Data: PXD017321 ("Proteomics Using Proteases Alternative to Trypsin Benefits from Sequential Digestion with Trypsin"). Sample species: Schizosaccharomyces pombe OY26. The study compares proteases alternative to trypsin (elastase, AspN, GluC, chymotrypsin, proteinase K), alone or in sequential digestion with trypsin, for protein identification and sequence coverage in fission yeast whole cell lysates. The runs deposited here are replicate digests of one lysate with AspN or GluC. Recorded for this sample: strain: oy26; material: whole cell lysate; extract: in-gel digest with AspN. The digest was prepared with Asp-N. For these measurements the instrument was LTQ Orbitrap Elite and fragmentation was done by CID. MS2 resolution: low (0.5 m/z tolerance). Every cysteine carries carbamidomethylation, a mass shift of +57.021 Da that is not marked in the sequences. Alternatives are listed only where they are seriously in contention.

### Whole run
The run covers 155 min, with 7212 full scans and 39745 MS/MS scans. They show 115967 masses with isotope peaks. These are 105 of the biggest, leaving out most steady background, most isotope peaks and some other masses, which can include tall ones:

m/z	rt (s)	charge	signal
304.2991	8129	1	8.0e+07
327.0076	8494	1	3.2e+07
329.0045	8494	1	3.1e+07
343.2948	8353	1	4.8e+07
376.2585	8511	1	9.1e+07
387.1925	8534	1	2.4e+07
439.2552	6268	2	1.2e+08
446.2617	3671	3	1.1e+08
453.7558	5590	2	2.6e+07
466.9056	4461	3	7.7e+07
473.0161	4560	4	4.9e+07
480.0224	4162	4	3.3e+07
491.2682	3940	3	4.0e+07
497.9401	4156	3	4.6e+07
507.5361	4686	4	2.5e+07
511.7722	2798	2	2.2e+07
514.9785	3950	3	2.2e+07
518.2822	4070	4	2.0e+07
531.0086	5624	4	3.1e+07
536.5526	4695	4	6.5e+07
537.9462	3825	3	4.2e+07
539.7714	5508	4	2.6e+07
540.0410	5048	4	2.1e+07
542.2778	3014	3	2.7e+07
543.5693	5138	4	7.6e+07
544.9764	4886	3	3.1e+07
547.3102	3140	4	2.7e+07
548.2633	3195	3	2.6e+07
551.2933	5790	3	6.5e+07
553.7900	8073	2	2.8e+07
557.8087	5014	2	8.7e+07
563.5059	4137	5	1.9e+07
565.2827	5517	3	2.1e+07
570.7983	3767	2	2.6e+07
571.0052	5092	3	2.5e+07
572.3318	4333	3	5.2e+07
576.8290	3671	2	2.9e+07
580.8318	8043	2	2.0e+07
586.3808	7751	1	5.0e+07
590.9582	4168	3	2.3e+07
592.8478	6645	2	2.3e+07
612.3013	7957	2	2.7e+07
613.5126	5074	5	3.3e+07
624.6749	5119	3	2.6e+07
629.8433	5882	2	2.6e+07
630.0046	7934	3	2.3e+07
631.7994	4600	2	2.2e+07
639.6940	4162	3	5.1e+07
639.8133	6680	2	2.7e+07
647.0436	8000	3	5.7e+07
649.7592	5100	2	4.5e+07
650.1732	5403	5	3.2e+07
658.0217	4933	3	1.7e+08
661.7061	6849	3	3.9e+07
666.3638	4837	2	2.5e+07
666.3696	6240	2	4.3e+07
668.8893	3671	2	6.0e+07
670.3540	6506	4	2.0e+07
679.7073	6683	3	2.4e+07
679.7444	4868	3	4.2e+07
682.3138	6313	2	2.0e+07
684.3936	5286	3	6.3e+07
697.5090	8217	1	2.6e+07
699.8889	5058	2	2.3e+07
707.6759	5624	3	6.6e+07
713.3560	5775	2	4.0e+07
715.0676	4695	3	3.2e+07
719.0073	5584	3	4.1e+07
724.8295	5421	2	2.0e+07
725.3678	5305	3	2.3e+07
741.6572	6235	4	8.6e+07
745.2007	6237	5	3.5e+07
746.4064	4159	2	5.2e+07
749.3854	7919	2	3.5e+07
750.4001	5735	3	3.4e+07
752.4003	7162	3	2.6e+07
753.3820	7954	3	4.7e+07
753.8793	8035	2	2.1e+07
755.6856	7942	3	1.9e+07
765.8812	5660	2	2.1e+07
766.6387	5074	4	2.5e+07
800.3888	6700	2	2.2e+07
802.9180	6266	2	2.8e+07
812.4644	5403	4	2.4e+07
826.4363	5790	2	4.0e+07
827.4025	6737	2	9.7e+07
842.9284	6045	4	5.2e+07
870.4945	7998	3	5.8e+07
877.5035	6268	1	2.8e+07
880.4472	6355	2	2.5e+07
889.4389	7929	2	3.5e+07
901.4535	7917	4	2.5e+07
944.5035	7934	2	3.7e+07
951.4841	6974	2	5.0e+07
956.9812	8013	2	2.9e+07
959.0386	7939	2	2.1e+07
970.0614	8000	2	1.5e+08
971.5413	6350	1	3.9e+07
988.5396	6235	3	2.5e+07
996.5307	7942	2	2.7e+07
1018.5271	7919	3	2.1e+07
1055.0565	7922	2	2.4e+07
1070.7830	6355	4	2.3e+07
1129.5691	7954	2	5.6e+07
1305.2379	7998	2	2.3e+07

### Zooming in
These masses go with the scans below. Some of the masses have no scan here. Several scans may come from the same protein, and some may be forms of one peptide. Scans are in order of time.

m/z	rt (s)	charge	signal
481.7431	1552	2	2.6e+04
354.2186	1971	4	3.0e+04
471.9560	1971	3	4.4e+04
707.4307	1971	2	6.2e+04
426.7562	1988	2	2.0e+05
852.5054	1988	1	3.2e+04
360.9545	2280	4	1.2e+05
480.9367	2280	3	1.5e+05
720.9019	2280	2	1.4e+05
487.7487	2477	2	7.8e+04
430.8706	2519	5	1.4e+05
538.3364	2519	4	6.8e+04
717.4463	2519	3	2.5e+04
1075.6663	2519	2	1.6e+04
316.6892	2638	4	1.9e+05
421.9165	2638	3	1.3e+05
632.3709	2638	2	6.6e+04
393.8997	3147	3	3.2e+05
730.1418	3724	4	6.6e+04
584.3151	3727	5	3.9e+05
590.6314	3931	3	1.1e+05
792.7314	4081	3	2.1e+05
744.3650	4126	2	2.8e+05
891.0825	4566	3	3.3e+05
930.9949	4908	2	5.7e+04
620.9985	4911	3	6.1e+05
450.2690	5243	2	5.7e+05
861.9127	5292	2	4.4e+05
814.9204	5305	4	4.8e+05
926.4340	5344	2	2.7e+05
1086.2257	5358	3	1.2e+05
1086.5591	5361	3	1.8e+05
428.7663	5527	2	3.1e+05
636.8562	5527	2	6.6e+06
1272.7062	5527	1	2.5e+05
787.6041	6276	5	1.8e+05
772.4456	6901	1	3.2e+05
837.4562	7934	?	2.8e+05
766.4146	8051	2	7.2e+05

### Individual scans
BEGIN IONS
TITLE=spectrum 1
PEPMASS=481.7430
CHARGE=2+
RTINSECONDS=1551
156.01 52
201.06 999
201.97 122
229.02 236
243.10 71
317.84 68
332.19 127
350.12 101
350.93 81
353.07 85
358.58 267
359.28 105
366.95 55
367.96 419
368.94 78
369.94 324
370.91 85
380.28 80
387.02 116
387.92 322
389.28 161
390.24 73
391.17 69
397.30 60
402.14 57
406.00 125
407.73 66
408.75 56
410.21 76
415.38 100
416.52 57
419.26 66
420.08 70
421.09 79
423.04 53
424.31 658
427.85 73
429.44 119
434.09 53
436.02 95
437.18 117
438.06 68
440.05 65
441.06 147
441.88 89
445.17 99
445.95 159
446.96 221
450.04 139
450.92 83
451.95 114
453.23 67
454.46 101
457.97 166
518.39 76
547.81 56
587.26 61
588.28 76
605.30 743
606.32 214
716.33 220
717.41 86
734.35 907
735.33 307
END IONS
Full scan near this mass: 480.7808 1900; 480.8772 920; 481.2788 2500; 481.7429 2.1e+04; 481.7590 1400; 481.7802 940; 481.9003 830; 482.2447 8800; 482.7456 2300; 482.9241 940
Sequence: DLESKNKE
Certainty: 0.45
Competing matches: DIESENKK 0.40
Another sequence also explains some of the peaks.
Explained peaks (first sequence): a2 = 201.06, b2 = 229.02, y6 2+ = 367.96, y7 2+ = 424.31, b4 = 445.17, y4 = 518.39, y5-H2O = 587.26, y5-NH3 = 588.28, y5 = 605.30, y5 M+1 = 606.32, y6-H2O = 716.33, y6-H2O M+1 = 717.41, y6 = 734.35, y6 M+1 = 735.33

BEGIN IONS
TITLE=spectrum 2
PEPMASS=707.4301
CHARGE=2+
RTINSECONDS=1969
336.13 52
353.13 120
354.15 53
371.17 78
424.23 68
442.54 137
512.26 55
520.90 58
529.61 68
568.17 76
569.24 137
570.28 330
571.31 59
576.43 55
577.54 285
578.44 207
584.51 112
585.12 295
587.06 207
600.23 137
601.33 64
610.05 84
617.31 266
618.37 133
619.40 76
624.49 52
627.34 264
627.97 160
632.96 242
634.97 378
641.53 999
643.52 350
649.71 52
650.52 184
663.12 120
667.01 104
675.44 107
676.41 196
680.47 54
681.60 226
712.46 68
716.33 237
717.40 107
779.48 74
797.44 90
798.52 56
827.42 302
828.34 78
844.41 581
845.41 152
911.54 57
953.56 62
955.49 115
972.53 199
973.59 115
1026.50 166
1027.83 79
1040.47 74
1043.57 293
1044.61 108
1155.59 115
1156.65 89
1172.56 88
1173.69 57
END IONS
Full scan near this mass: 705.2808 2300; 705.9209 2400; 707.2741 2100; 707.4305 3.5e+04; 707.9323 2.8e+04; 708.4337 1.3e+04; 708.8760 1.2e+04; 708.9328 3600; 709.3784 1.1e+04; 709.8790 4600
Sequence: KLEAKKVRSQLN
Certainty: 0.99
Explained peaks: b3-H2O = 353.13, b3 = 371.17, b4-H2O = 424.23, b5 = 570.28, b5 M+1 = 571.31, y10 2+ = 587.06, y5-NH3 = 600.23, y5-NH3 M+1 = 601.33, y5 = 617.31, y5 M+1 = 618.37, b11 2+ = 641.53, y11 2+ = 643.52, b6-H2O = 680.47, y6 = 716.33, y6 M+1 = 717.40, b7-H2O = 779.48, b7 = 797.44, b7 M+1 = 798.52, y7-NH3 = 827.42, y7-NH3 M+1 = 828.34, y7 = 844.41, y7 M+1 = 845.41, b8 = 953.56, y8-NH3 = 955.49, y8 = 972.53, y8 M+1 = 973.59, y9-NH3 = 1026.50, b9 = 1040.47, y9 = 1043.57, y9 M+1 = 1044.61, y10-NH3 = 1155.59, y10-NH3 M+1 = 1156.65, y10 = 1172.56, y10 M+1 = 1173.69

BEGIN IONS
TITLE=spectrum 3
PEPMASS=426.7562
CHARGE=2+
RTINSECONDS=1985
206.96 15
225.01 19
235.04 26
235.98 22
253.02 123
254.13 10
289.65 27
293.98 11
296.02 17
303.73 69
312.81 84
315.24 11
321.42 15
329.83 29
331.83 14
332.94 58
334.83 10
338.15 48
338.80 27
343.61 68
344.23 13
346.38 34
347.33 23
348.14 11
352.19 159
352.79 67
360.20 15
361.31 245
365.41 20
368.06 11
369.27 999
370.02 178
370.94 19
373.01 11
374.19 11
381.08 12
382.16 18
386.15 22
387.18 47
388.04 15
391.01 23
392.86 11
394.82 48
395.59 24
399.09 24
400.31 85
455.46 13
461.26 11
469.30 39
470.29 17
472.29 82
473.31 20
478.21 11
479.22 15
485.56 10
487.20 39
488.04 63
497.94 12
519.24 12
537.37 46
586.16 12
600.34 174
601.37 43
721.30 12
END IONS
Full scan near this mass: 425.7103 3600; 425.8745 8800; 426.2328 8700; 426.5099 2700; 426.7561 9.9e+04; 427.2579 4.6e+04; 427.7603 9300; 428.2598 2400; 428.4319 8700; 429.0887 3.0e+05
Sequence: DHKRALI
Certainty: 0.99
Explained peaks: b2-H2O = 235.04, b2 = 253.02, b6 2+ = 361.31, y6 2+ = 369.27, y4 = 472.29, y4 M+1 = 473.31, b4 = 537.37, y5 = 600.34, y5 M+1 = 601.37

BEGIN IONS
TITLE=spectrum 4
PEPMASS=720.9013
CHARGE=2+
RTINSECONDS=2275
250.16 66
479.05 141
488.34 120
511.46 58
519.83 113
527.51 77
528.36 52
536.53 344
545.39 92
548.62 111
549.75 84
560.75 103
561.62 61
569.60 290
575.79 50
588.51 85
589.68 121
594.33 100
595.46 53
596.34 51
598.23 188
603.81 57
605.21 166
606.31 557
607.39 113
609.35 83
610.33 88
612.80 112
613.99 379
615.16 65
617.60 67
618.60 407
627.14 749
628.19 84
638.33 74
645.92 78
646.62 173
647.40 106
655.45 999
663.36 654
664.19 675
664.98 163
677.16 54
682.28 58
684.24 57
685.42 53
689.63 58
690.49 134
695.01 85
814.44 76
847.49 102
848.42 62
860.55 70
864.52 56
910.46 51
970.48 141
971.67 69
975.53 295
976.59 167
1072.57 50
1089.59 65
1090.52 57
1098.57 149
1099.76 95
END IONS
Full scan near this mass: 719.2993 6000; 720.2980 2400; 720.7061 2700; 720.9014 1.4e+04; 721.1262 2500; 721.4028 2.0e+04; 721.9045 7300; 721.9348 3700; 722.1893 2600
Sequence: DVKKRGYKNYGL
Certainty: 0.99
Explained peaks: b8 2+ = 488.34, b9 2+ = 545.39, y5 = 594.33, b5-H2O = 609.35, b5-NH3 = 610.33, y10 2+ = 613.99, b5 or b10 2+ = 627.14, b11 2+ = 655.45, y11 2+ = 663.36, b6 = 684.24, y7 = 814.44, b7 = 847.49, b7 M+1 = 848.42, y8 = 970.48, y8 M+1 = 971.67, b8 = 975.53, b8 M+1 = 976.59, b9-NH3 = 1072.57, b9 = 1089.59, y9 = 1098.57, y9 M+1 = 1099.76

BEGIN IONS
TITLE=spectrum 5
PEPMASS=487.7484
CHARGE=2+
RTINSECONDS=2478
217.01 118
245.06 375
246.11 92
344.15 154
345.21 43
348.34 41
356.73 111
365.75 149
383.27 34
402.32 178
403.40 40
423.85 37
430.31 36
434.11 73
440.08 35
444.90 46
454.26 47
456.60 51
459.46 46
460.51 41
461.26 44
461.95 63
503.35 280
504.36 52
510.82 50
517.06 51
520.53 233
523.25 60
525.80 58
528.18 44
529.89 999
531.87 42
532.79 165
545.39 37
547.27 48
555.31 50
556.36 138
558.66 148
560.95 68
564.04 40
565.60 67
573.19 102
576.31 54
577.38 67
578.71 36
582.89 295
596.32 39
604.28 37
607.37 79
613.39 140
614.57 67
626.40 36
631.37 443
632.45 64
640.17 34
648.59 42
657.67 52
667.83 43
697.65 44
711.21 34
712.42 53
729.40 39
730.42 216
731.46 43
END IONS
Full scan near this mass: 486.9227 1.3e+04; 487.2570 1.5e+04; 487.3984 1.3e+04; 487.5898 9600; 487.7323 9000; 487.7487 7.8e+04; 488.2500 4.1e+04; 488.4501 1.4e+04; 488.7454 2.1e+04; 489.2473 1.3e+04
Sequence: DEVQTGVAR
Certainty: 0.90
Explained peaks: a2 = 217.01, b2 = 245.06, b3 = 344.15, y3 = 345.21, y7-H2O 2+ = 356.73, y7 2+ = 365.75, y4 = 402.32, y4 M+1 = 403.40, b4-H2O = 454.26, y5 = 503.35, y5 M+1 = 504.36, b5-H2O = 555.31, b5 = 573.19, y6-H2O = 613.39, y6-H2O M+1 = 614.57, y6 = 631.37, y6 M+1 = 632.45, b7 = 729.40, y7 = 730.42, y7 M+1 = 731.46

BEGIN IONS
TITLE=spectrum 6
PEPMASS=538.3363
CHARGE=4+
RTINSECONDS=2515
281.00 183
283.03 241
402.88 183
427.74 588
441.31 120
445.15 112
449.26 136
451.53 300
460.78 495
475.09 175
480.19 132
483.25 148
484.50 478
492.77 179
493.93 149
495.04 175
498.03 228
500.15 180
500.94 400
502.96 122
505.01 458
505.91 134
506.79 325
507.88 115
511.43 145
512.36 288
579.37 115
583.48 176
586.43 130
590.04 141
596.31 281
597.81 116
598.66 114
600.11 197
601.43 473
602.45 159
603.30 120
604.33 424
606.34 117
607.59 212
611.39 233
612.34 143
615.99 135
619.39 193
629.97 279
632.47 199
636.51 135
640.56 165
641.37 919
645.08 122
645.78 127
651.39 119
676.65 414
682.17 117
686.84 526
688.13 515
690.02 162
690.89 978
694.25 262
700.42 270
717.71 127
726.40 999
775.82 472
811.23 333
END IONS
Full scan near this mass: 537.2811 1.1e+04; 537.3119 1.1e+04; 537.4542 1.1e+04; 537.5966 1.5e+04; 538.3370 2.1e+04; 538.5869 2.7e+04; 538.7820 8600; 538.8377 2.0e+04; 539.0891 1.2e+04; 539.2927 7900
Sequence: LKKQRREQVNVAVAKALKA
Certainty: 0.99
Explained peaks: b10 3+ = 427.74, b11 3+ = 460.78, y10 2+ = 492.77, y5-H2O = 512.36, y6 = 601.43, y6 M+1 = 602.45, y12 2+ = 606.34, b10 2+ = 641.37, b11 2+ = 690.89, y7 = 700.42, b12 2+ = 726.40, b13 2+ = 775.82, b14 2+ = 811.23

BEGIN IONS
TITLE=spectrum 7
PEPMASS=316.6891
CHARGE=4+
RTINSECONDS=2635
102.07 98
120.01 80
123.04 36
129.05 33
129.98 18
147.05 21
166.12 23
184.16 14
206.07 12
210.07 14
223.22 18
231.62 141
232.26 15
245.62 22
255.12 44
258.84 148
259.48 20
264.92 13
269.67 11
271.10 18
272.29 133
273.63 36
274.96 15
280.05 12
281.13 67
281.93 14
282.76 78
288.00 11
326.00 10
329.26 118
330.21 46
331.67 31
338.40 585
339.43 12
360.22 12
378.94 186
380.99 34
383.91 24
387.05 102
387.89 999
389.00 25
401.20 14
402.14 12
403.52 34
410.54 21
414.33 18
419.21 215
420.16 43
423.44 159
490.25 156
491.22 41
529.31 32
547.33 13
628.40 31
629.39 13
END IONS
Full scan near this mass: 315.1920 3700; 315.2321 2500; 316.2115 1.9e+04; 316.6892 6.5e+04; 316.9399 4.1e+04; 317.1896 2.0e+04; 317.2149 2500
Sequence: DRFAVMRLKK
Certainty: 0.99
Explained peaks: imm(F) = 120.01, y1 = 147.05, b4 2+ = 245.62, b2-NH3 = 255.12, y6 3+ = 258.84, b2 = 272.29, y5 2+ = 338.40, y6 2+ = 387.89, b3 = 419.21, b3 M+1 = 420.16, y7 2+ = 423.44, b4 = 490.25, b4 M+1 = 491.22

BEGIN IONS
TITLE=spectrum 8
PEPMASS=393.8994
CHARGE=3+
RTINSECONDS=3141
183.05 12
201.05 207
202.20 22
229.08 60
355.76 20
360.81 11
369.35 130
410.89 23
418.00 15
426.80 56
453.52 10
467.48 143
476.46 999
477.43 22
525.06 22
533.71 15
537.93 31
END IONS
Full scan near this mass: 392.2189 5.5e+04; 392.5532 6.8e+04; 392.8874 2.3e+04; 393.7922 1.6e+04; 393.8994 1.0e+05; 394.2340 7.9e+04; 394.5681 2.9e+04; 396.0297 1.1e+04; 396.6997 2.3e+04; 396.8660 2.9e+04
Sequence: DIVDHKRALI
Certainty: 0.90
Explained peaks: a2 or y5 3+ = 201.05, b2 = 229.08, y6 2+ = 369.35, y7 2+ = 426.80, y8-H2O 2+ = 467.48, y8 2+ = 476.46, b9 2+ = 525.06

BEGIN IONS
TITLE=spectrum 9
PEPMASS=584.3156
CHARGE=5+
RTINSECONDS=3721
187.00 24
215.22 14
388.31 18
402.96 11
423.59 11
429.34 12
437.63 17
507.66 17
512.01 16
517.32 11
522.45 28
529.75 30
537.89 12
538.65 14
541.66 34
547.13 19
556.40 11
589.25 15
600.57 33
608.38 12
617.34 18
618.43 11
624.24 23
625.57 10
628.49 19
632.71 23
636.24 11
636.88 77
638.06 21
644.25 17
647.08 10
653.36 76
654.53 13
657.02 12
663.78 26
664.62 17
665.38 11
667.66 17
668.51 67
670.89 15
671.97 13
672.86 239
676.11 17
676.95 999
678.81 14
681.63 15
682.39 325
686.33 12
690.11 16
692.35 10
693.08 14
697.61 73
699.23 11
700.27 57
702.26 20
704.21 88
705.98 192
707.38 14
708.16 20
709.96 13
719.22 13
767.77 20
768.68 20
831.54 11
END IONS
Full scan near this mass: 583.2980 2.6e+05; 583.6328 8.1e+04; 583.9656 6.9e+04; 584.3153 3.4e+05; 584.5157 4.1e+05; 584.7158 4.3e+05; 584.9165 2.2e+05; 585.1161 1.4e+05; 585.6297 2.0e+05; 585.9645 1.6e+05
Sequence: DVCNKWASSAWAKKLEAKKVRSQLN
Certainty: 0.95
Explained peaks: a2 = 187.00, y9 2+ = 522.45, y16 3+ = 624.24, y18 3+ = 682.39, y19 3+ = 705.98

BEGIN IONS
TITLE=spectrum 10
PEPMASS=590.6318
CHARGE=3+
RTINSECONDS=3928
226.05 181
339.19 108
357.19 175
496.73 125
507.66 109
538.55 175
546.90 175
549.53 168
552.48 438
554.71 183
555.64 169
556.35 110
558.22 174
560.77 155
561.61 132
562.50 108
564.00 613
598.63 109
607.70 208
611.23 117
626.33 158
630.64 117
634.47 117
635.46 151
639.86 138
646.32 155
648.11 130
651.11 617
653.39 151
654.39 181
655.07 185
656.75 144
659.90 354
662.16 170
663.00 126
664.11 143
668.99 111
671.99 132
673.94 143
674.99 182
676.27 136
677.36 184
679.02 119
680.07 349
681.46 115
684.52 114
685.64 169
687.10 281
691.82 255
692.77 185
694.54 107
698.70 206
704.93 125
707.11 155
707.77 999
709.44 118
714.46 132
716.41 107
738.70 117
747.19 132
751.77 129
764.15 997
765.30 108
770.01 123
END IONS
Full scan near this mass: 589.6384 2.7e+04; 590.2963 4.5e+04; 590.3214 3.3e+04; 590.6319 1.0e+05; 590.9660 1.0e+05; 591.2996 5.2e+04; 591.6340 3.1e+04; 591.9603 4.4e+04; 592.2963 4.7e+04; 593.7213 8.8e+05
Sequence: DKILSSPEESKMFMK
Certainty: 0.99
Explained peaks: b3 = 357.19, y14 3+ = 552.48, y4 = 556.35, y9 2+ = 564.00, y11 2+ = 651.11, y5 = 684.52, y12 2+ = 707.77, y13 2+ = 764.15

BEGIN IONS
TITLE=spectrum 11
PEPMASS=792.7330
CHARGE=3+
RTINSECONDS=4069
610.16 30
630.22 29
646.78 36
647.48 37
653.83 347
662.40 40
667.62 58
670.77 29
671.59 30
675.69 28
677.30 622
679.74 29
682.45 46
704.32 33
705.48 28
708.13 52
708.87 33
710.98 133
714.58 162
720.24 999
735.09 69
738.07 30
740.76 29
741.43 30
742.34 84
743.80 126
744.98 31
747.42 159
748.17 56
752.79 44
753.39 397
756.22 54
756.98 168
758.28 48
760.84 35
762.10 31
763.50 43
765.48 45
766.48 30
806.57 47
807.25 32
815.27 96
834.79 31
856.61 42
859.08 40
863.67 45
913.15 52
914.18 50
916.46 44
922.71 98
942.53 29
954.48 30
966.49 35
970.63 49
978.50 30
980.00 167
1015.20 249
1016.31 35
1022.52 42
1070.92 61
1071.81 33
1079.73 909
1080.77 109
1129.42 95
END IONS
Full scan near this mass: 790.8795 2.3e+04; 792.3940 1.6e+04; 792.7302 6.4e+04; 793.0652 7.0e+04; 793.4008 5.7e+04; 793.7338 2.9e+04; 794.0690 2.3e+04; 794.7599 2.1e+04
Sequence: DSTELTAKLRAYHAASQNAEVT
Certainty: 0.90
Explained peaks: b18 3+ = 653.83, b19 3+ = 677.30, b20 3+ = 720.24, b13 2+ = 743.80, b21 3+ = 753.39, y14-H2O 2+ = 756.98, b15 2+ = 815.27, b17 2+ = 922.71, b19 2+ = 1015.20, b20 2+ = 1079.73, b21 2+ = 1129.42

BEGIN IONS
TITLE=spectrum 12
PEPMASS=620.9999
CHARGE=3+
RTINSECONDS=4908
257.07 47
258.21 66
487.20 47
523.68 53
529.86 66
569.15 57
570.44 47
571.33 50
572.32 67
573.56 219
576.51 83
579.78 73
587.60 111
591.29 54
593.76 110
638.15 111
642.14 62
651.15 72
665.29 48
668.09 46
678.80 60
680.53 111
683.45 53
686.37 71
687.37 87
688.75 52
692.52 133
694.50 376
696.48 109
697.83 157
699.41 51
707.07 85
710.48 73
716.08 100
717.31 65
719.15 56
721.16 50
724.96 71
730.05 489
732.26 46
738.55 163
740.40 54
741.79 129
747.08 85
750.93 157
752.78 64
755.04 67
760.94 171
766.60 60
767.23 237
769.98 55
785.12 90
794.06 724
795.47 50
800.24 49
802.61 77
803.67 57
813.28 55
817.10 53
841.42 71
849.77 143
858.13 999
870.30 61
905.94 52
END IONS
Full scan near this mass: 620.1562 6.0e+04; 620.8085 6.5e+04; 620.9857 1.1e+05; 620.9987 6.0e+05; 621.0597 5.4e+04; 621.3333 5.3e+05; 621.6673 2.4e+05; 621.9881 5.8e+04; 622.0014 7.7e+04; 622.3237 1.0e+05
Sequence: DVEHPAGKVLVELAQQQ
Certainty: 0.99
Explained peaks: b11 2+ = 573.56, b12 2+ = 638.15, b13 2+ = 694.50, b14 2+ = 730.05, b15-H2O 2+ = 785.12, b15 2+ = 794.06, b16 2+ = 858.13

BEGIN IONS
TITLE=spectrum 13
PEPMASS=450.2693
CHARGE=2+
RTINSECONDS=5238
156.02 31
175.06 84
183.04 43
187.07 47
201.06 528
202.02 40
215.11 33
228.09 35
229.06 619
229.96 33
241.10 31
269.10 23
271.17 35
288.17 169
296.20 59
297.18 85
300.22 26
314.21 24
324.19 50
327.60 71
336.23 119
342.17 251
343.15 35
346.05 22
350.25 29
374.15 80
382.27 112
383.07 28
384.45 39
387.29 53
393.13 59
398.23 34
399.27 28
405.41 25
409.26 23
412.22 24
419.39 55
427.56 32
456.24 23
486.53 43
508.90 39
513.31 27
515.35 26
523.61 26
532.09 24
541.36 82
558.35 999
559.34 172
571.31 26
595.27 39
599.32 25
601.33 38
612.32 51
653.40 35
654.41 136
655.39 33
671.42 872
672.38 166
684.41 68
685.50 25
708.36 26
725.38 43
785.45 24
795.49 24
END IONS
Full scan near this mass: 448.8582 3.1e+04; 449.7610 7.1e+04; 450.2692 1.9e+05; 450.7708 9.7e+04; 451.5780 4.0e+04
Sequence: DLLNGVIR
Certainty: 0.99
Explained peaks: y1 = 175.06, a2 = 201.06, b2 = 229.06, y2-NH3 = 271.17, y2 = 288.17, a3 = 314.21, b3-H2O = 324.19, y6 2+ = 336.23, b3 = 342.17, y3 = 387.29, b4 = 456.24, b5 = 513.31, y5-NH3 = 541.36, y5 = 558.35, y5 M+1 = 559.34, b6-NH3 = 595.27, b6 = 612.32, y6-NH3 = 654.41, y6-NH3 M+1 = 655.39, y6 = 671.42, y6 M+1 = 672.38, b7-NH3 = 708.36, b7 = 725.38

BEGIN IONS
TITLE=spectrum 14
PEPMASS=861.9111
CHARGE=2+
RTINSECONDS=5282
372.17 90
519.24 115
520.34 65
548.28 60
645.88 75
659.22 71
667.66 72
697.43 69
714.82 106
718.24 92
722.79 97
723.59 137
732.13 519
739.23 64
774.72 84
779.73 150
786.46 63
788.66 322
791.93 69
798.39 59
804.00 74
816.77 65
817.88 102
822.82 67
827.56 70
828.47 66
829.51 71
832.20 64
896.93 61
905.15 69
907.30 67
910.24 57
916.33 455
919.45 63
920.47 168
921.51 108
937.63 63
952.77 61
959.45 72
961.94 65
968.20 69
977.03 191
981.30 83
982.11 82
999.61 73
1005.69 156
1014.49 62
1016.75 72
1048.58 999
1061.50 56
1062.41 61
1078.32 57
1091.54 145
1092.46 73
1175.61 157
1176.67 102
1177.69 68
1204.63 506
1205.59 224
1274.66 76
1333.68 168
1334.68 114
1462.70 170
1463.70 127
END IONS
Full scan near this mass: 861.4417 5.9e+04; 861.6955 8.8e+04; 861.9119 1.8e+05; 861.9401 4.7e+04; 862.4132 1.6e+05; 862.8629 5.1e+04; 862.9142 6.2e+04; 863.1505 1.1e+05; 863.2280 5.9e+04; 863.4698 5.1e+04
Sequence: DGIYVSERGNIEELE
Certainty: 0.99
Explained peaks: y3-H2O = 372.17, y4 = 519.24, b5 = 548.28, b13 2+ = 732.13, y7-NH3 = 786.46, b14 2+ = 788.66, b8 = 920.47, b8 M+1 = 921.51, b10 = 1091.54, b10 M+1 = 1092.46, y10 = 1175.61, y10 M+1 = 1176.67, b11 = 1204.63, b11 M+1 = 1205.59, y11 = 1274.66, b12 = 1333.68, b12 M+1 = 1334.68, b13 = 1462.70, b13 M+1 = 1463.70

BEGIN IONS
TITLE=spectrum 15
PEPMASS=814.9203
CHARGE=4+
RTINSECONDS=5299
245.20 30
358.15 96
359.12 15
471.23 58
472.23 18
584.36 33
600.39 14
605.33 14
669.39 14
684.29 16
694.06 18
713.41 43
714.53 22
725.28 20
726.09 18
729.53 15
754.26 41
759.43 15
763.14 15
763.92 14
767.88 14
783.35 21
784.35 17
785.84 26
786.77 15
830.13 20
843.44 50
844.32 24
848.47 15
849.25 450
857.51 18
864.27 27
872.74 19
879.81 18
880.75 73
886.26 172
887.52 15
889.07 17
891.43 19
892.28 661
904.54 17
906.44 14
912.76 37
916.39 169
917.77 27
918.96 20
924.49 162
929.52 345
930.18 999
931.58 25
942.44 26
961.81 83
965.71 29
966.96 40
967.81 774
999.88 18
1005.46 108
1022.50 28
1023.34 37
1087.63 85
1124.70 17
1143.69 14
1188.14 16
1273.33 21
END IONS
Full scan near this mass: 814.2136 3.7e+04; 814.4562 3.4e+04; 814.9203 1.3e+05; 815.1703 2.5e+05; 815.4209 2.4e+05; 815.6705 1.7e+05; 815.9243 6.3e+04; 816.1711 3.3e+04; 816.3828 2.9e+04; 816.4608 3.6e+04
Sequence: DEIILEGNSLENVSQSAANIKQICNVRNK
Certainty: 0.70
Competing matches: DEIIIEGNSLENVSQSAANIKQICNVRNK 0.30
The I/L forms fit the peaks equally well.
Explained peaks (first sequence): b2 = 245.20, b3 = 358.15, b3 M+1 = 359.12, b4 = 471.23, b4 M+1 = 472.23, b5 = 584.36, b6 = 713.41, b6 M+1 = 714.53, y23 3+ = 849.25, y24-NH3 3+ or y24-H2O 3+ = 886.26, y16 2+ = 916.39, y25 3+ = 929.52, y17 2+ = 965.71, y18 2+ = 1022.50

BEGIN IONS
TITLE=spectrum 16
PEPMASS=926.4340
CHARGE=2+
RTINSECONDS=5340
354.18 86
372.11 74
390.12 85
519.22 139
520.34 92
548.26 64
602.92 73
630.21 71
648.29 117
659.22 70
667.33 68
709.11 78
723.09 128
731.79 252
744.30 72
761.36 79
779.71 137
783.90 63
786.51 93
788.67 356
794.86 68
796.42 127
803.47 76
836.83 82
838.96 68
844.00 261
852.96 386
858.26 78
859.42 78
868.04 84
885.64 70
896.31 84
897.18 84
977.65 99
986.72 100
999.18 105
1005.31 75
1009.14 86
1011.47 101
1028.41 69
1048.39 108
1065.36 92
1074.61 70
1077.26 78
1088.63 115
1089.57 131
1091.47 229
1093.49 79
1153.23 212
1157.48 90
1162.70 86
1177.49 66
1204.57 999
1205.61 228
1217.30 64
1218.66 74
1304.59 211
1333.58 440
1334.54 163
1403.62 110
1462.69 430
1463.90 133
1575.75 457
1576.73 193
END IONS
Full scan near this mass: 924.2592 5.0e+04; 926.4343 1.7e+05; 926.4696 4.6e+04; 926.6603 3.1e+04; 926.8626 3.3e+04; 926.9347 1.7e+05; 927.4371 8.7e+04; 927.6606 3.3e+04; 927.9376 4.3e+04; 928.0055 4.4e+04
Compared with scan 14, this peptide measures about 129.05 Da heavier. Recurring here: that scan's b5, b10, b11, b12, b13, b13 2+ and b14 2+. Shifted by that mass: that scan's y4 to 648.29 (y5 here), y10 to 1304.59 (y11 here), y11 to 1403.62 (y12 here).
Sequence: DGIYVSERGNIEELEE
Certainty: 0.99
Explained peaks: y3-H2O = 372.11, y3 = 390.12, y4 = 519.22, b5 = 548.26, b11 2+ = 602.92, y5-H2O = 630.21, y5 = 648.29, b12 2+ = 667.33, b13 2+ = 731.79, y6-NH3 = 744.30, y6 = 761.36, y13 2+ = 783.90, b14 2+ = 788.67, b15 2+ = 852.96, b10-NH3 = 1074.61, y9 = 1088.63, b10 = 1091.47, b11 = 1204.57, b11 M+1 = 1205.61, y11 = 1304.59, b12 = 1333.58, b12 M+1 = 1334.54, y12 = 1403.62, b13 = 1462.69, b14 = 1575.75, b14 M+1 = 1576.73

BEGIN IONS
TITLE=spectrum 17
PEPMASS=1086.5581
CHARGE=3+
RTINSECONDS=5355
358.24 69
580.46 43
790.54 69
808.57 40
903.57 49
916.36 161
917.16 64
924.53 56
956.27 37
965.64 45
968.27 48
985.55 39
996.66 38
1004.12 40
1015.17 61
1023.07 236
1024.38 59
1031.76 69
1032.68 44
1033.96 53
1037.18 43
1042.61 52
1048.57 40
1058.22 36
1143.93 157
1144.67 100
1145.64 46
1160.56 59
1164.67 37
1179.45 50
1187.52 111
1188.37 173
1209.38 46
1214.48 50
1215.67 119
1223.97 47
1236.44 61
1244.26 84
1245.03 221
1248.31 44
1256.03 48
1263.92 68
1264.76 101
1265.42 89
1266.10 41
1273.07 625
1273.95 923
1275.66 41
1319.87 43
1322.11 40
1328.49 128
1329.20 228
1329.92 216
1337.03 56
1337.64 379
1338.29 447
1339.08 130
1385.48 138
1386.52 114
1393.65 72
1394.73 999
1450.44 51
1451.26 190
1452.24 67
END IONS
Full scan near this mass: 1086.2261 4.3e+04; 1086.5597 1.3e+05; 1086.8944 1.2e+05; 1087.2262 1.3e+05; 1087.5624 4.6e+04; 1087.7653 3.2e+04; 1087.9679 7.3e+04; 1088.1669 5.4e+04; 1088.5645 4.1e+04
Sequence: DEIILEGNSLENVSQSAANIKQ(deam)ICNVRNK
Certainty: 0.40
Competing matches: DEIILEGNSLENVSQSAANIKQICNVRNK picked at isotope +1 0.35; DEIILEGNSLEN(deam)VSQSAANIKQICNVRNK 0.10; other 0.15
Explained peaks (first sequence): b3 = 358.24, y6 = 790.54, y7 = 903.57, y16 2+ = 916.36, y18 2+ = 1023.07, y20 2+ = 1143.93, y9 = 1160.56, y21 2+ = 1187.52, y22 2+ = 1245.03, y23 2+ = 1273.07, y10 = 1273.95, y24 2+ = 1337.64, y25-H2O 2+ = 1385.48

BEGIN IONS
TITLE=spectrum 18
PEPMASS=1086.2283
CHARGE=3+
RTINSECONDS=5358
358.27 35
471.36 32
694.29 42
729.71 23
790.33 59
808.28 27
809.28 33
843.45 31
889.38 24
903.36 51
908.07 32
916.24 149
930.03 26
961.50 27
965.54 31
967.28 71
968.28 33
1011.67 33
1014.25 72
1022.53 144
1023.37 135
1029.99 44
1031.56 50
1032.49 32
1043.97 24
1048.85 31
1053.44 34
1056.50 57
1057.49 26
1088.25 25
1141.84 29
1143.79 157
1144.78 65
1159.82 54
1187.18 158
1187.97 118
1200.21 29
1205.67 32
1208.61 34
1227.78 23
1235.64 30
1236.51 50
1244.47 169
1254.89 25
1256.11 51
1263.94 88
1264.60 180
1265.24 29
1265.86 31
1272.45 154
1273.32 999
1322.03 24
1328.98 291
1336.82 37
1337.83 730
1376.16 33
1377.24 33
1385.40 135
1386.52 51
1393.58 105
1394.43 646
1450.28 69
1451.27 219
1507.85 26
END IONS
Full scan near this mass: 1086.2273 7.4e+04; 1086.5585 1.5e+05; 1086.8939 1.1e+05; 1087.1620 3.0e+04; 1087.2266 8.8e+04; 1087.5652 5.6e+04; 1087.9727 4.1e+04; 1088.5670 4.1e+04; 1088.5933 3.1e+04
Sequence: DEIILEGNSLENVSQSAANIKQICNVRNK
Certainty: 0.70
Competing matches: DEIIIEGNSLENVSQSAANIKQICNVRNK 0.30
The I/L forms fit the peaks equally well.
Explained peaks (first sequence): b3 = 358.27, b4 = 471.36, y6 = 790.33, y7 = 903.36, y16 2+ = 916.24, y17 2+ = 965.54, y18 2+ = 1022.53, y8 = 1031.56, y8 M+1 = 1032.49, y20 2+ = 1143.79, y21 2+ = 1187.18, y22 2+ = 1244.47, y23-H2O 2+ or y23-NH3 2+ = 1263.94, y10 or y23 2+ = 1272.45, y25 2+ = 1393.58, y26 2+ = 1450.28

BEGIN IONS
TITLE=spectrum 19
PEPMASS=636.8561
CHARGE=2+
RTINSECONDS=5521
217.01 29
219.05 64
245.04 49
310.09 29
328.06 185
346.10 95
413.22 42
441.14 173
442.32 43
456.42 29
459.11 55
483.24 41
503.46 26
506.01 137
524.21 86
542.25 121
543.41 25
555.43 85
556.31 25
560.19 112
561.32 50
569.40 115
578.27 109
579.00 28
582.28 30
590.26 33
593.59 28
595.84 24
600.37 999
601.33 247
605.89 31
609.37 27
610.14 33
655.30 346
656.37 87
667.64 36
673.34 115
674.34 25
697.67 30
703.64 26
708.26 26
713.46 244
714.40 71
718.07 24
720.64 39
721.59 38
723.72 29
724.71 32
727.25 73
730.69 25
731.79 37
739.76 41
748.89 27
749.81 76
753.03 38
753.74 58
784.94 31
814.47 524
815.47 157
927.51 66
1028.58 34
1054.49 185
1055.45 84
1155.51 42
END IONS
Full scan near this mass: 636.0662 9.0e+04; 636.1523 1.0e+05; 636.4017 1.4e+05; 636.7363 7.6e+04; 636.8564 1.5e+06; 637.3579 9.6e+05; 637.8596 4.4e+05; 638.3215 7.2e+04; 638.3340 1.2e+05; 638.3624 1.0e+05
Sequence: DETLTIPKGVTV
Certainty: 0.99
Explained peaks: a2 = 217.01, y2 = 219.05, b2 = 245.04, b3-H2O = 328.06, b3 = 346.10, b4-H2O = 441.14, b4-H2O M+1 = 442.32, b4 = 459.11, y10-H2O 2+ = 506.01, b5-H2O = 542.25, b5-H2O M+1 = 543.41, b5 = 560.19, b5 M+1 = 561.32, b11-H2O 2+ = 569.40, b11 2+ = 578.27, y6-H2O = 582.28, y6 = 600.37, y6 M+1 = 601.33, b6-H2O = 655.30, b6-H2O M+1 = 656.37, b6 = 673.34, b6 M+1 = 674.34, y7 = 713.46, y7 M+1 = 714.40, y8 = 814.47, y8 M+1 = 815.47, y10 = 1028.58, b10 = 1054.49, b10 M+1 = 1055.45, b11 = 1155.51

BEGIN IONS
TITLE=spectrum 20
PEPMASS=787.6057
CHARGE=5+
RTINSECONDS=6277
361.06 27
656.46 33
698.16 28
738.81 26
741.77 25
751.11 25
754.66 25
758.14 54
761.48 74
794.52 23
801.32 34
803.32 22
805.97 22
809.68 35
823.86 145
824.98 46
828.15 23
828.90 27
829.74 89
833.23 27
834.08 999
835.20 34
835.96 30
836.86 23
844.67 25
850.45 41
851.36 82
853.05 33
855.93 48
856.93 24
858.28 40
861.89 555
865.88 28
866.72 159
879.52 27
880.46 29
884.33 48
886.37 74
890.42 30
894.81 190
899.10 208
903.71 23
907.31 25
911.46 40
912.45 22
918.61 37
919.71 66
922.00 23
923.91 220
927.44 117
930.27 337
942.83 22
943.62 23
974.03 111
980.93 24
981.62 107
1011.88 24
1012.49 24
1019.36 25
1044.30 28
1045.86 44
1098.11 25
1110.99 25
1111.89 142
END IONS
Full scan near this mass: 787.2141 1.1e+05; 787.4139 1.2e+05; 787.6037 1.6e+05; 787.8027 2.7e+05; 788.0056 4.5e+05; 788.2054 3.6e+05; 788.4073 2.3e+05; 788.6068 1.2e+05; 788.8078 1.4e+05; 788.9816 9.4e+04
Sequence: no peptide assigned

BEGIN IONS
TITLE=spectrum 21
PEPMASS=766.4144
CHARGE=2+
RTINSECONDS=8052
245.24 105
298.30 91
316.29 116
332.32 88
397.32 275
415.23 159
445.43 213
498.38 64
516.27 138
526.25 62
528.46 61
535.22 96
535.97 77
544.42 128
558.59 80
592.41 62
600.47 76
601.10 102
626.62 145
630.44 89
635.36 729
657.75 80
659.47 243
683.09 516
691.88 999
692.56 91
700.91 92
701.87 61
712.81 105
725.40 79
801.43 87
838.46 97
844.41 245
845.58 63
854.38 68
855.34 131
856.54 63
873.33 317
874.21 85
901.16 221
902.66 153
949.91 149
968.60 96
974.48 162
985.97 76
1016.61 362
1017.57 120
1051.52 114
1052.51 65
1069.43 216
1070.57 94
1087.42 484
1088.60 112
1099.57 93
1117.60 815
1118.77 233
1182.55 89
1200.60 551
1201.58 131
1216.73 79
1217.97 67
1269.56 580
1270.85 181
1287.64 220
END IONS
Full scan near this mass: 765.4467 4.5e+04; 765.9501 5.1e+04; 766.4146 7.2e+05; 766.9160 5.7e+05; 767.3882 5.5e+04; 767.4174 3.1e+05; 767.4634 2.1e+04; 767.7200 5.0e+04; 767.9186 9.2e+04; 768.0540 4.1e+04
Sequence: DVTVTNDGATILSLL
Certainty: 0.99
Explained peaks: y2 = 245.24, b3 = 316.29, y3 = 332.32, b4-H2O = 397.32, b4 = 415.23, y4 = 445.43, b5-H2O = 498.38, b5 = 516.27, y5 = 558.59, b6 = 630.44, y6 = 659.47, b9-H2O = 855.34, b9 = 873.33, b9 M+1 = 874.21, y9 = 902.66, b10 = 974.48, y10 = 1016.61, y10 M+1 = 1017.57, b11-H2O = 1069.43, b11-H2O M+1 = 1070.57, b11 = 1087.42, b11 M+1 = 1088.60, y11-H2O = 1099.57, y11 = 1117.60, y11 M+1 = 1118.77, b12-H2O = 1182.55, b12 = 1200.60, b12 M+1 = 1201.58, y12 = 1216.73, b13-H2O = 1269.56, b13 = 1287.64

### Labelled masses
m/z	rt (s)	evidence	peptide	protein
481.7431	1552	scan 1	DLESKNKE (only a guess)	-
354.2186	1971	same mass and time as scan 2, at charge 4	KLEAKKVRSQLN	rpl14
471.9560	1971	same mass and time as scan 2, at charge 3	KLEAKKVRSQLN	rpl14
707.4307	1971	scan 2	KLEAKKVRSQLN	rpl14
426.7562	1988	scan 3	DHKRALI	rpl14
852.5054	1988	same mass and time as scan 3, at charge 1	DHKRALI	rpl14
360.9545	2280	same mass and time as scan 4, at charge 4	DVKKRGYKNYGL	cct1
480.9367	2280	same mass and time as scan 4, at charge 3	DVKKRGYKNYGL	cct1
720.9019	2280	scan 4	DVKKRGYKNYGL	cct1
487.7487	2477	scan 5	DEVQTGVAR	-
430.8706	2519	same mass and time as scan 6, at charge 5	LKKQRREQVNVAVAKALKA	rpl14
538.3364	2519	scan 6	LKKQRREQVNVAVAKALKA	rpl14
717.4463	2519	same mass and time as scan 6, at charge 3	LKKQRREQVNVAVAKALKA	rpl14
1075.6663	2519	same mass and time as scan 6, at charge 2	LKKQRREQVNVAVAKALKA	rpl14
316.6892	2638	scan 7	DRFAVMRLKK	rpl14
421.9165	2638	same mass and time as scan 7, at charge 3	DRFAVMRLKK	rpl14
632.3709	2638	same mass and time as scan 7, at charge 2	DRFAVMRLKK	rpl14
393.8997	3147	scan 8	DIVDHKRALI	rpl14
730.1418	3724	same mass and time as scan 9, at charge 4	DVCNKWASSAWAKKLEAKKVRSQLN	rpl14
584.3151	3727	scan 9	DVCNKWASSAWAKKLEAKKVRSQLN	rpl14
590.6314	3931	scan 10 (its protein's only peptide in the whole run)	DKILSSPEESKMFMK	spc3 (rests on one peptide)
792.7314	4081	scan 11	DSTELTAKLRAYHAASQNAEVT	cct1
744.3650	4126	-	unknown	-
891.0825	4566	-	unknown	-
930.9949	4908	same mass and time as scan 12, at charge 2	DVEHPAGKVLVELAQQQ	cct1
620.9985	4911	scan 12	DVEHPAGKVLVELAQQQ	cct1
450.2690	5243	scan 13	DLLNGVIR	cct1
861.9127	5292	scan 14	DGIYVSERGNIEELE	rpl901 (or a close relative)
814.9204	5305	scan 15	DEIILEGNSLENVSQSAANIKQICNVRNK (I or L uncertain)	rpl901 (or a close relative)
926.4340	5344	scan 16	DGIYVSERGNIEELEE	rpl901
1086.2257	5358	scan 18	DEIILEGNSLENVSQSAANIKQICNVRNK (I or L uncertain)	rpl901 (or a close relative)
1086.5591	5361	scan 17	DEIILEGNSLENVSQSAANIKQ(deam)ICNVRNK (modification uncertain)	rpl901 (or a close relative)
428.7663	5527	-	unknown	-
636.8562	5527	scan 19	DETLTIPKGVTV	rpl901
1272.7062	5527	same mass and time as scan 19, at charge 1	DETLTIPKGVTV	rpl901
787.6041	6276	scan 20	unknown	-
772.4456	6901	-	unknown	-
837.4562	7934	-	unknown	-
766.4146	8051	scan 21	DVTVTNDGATILSLL	cct1

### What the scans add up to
- Scans 2, 3, 6, 7, 8 and 9: 6 peptides of Large ribosomal subunit protein eL14 (rpl14, O94238). These scans cover residues 30-39, 82-106 and 109-134 of its 134 residues.
- Scans 4, 11, 12, 13 and 21: 5 peptides of T-complex protein 1 subunit alpha (cct1, O94501). These scans cover residues 56-87 and 464-505 of its 556 residues.
- Scans 14, 15, 16, 17, 18 and 19: 4 peptides of Large ribosomal subunit protein uL6A (rpl901, Q10232). These scans cover residues 8-19, 140-168 and 175-190 of its 190 residues. 2 of the peptides could also come from a close relative.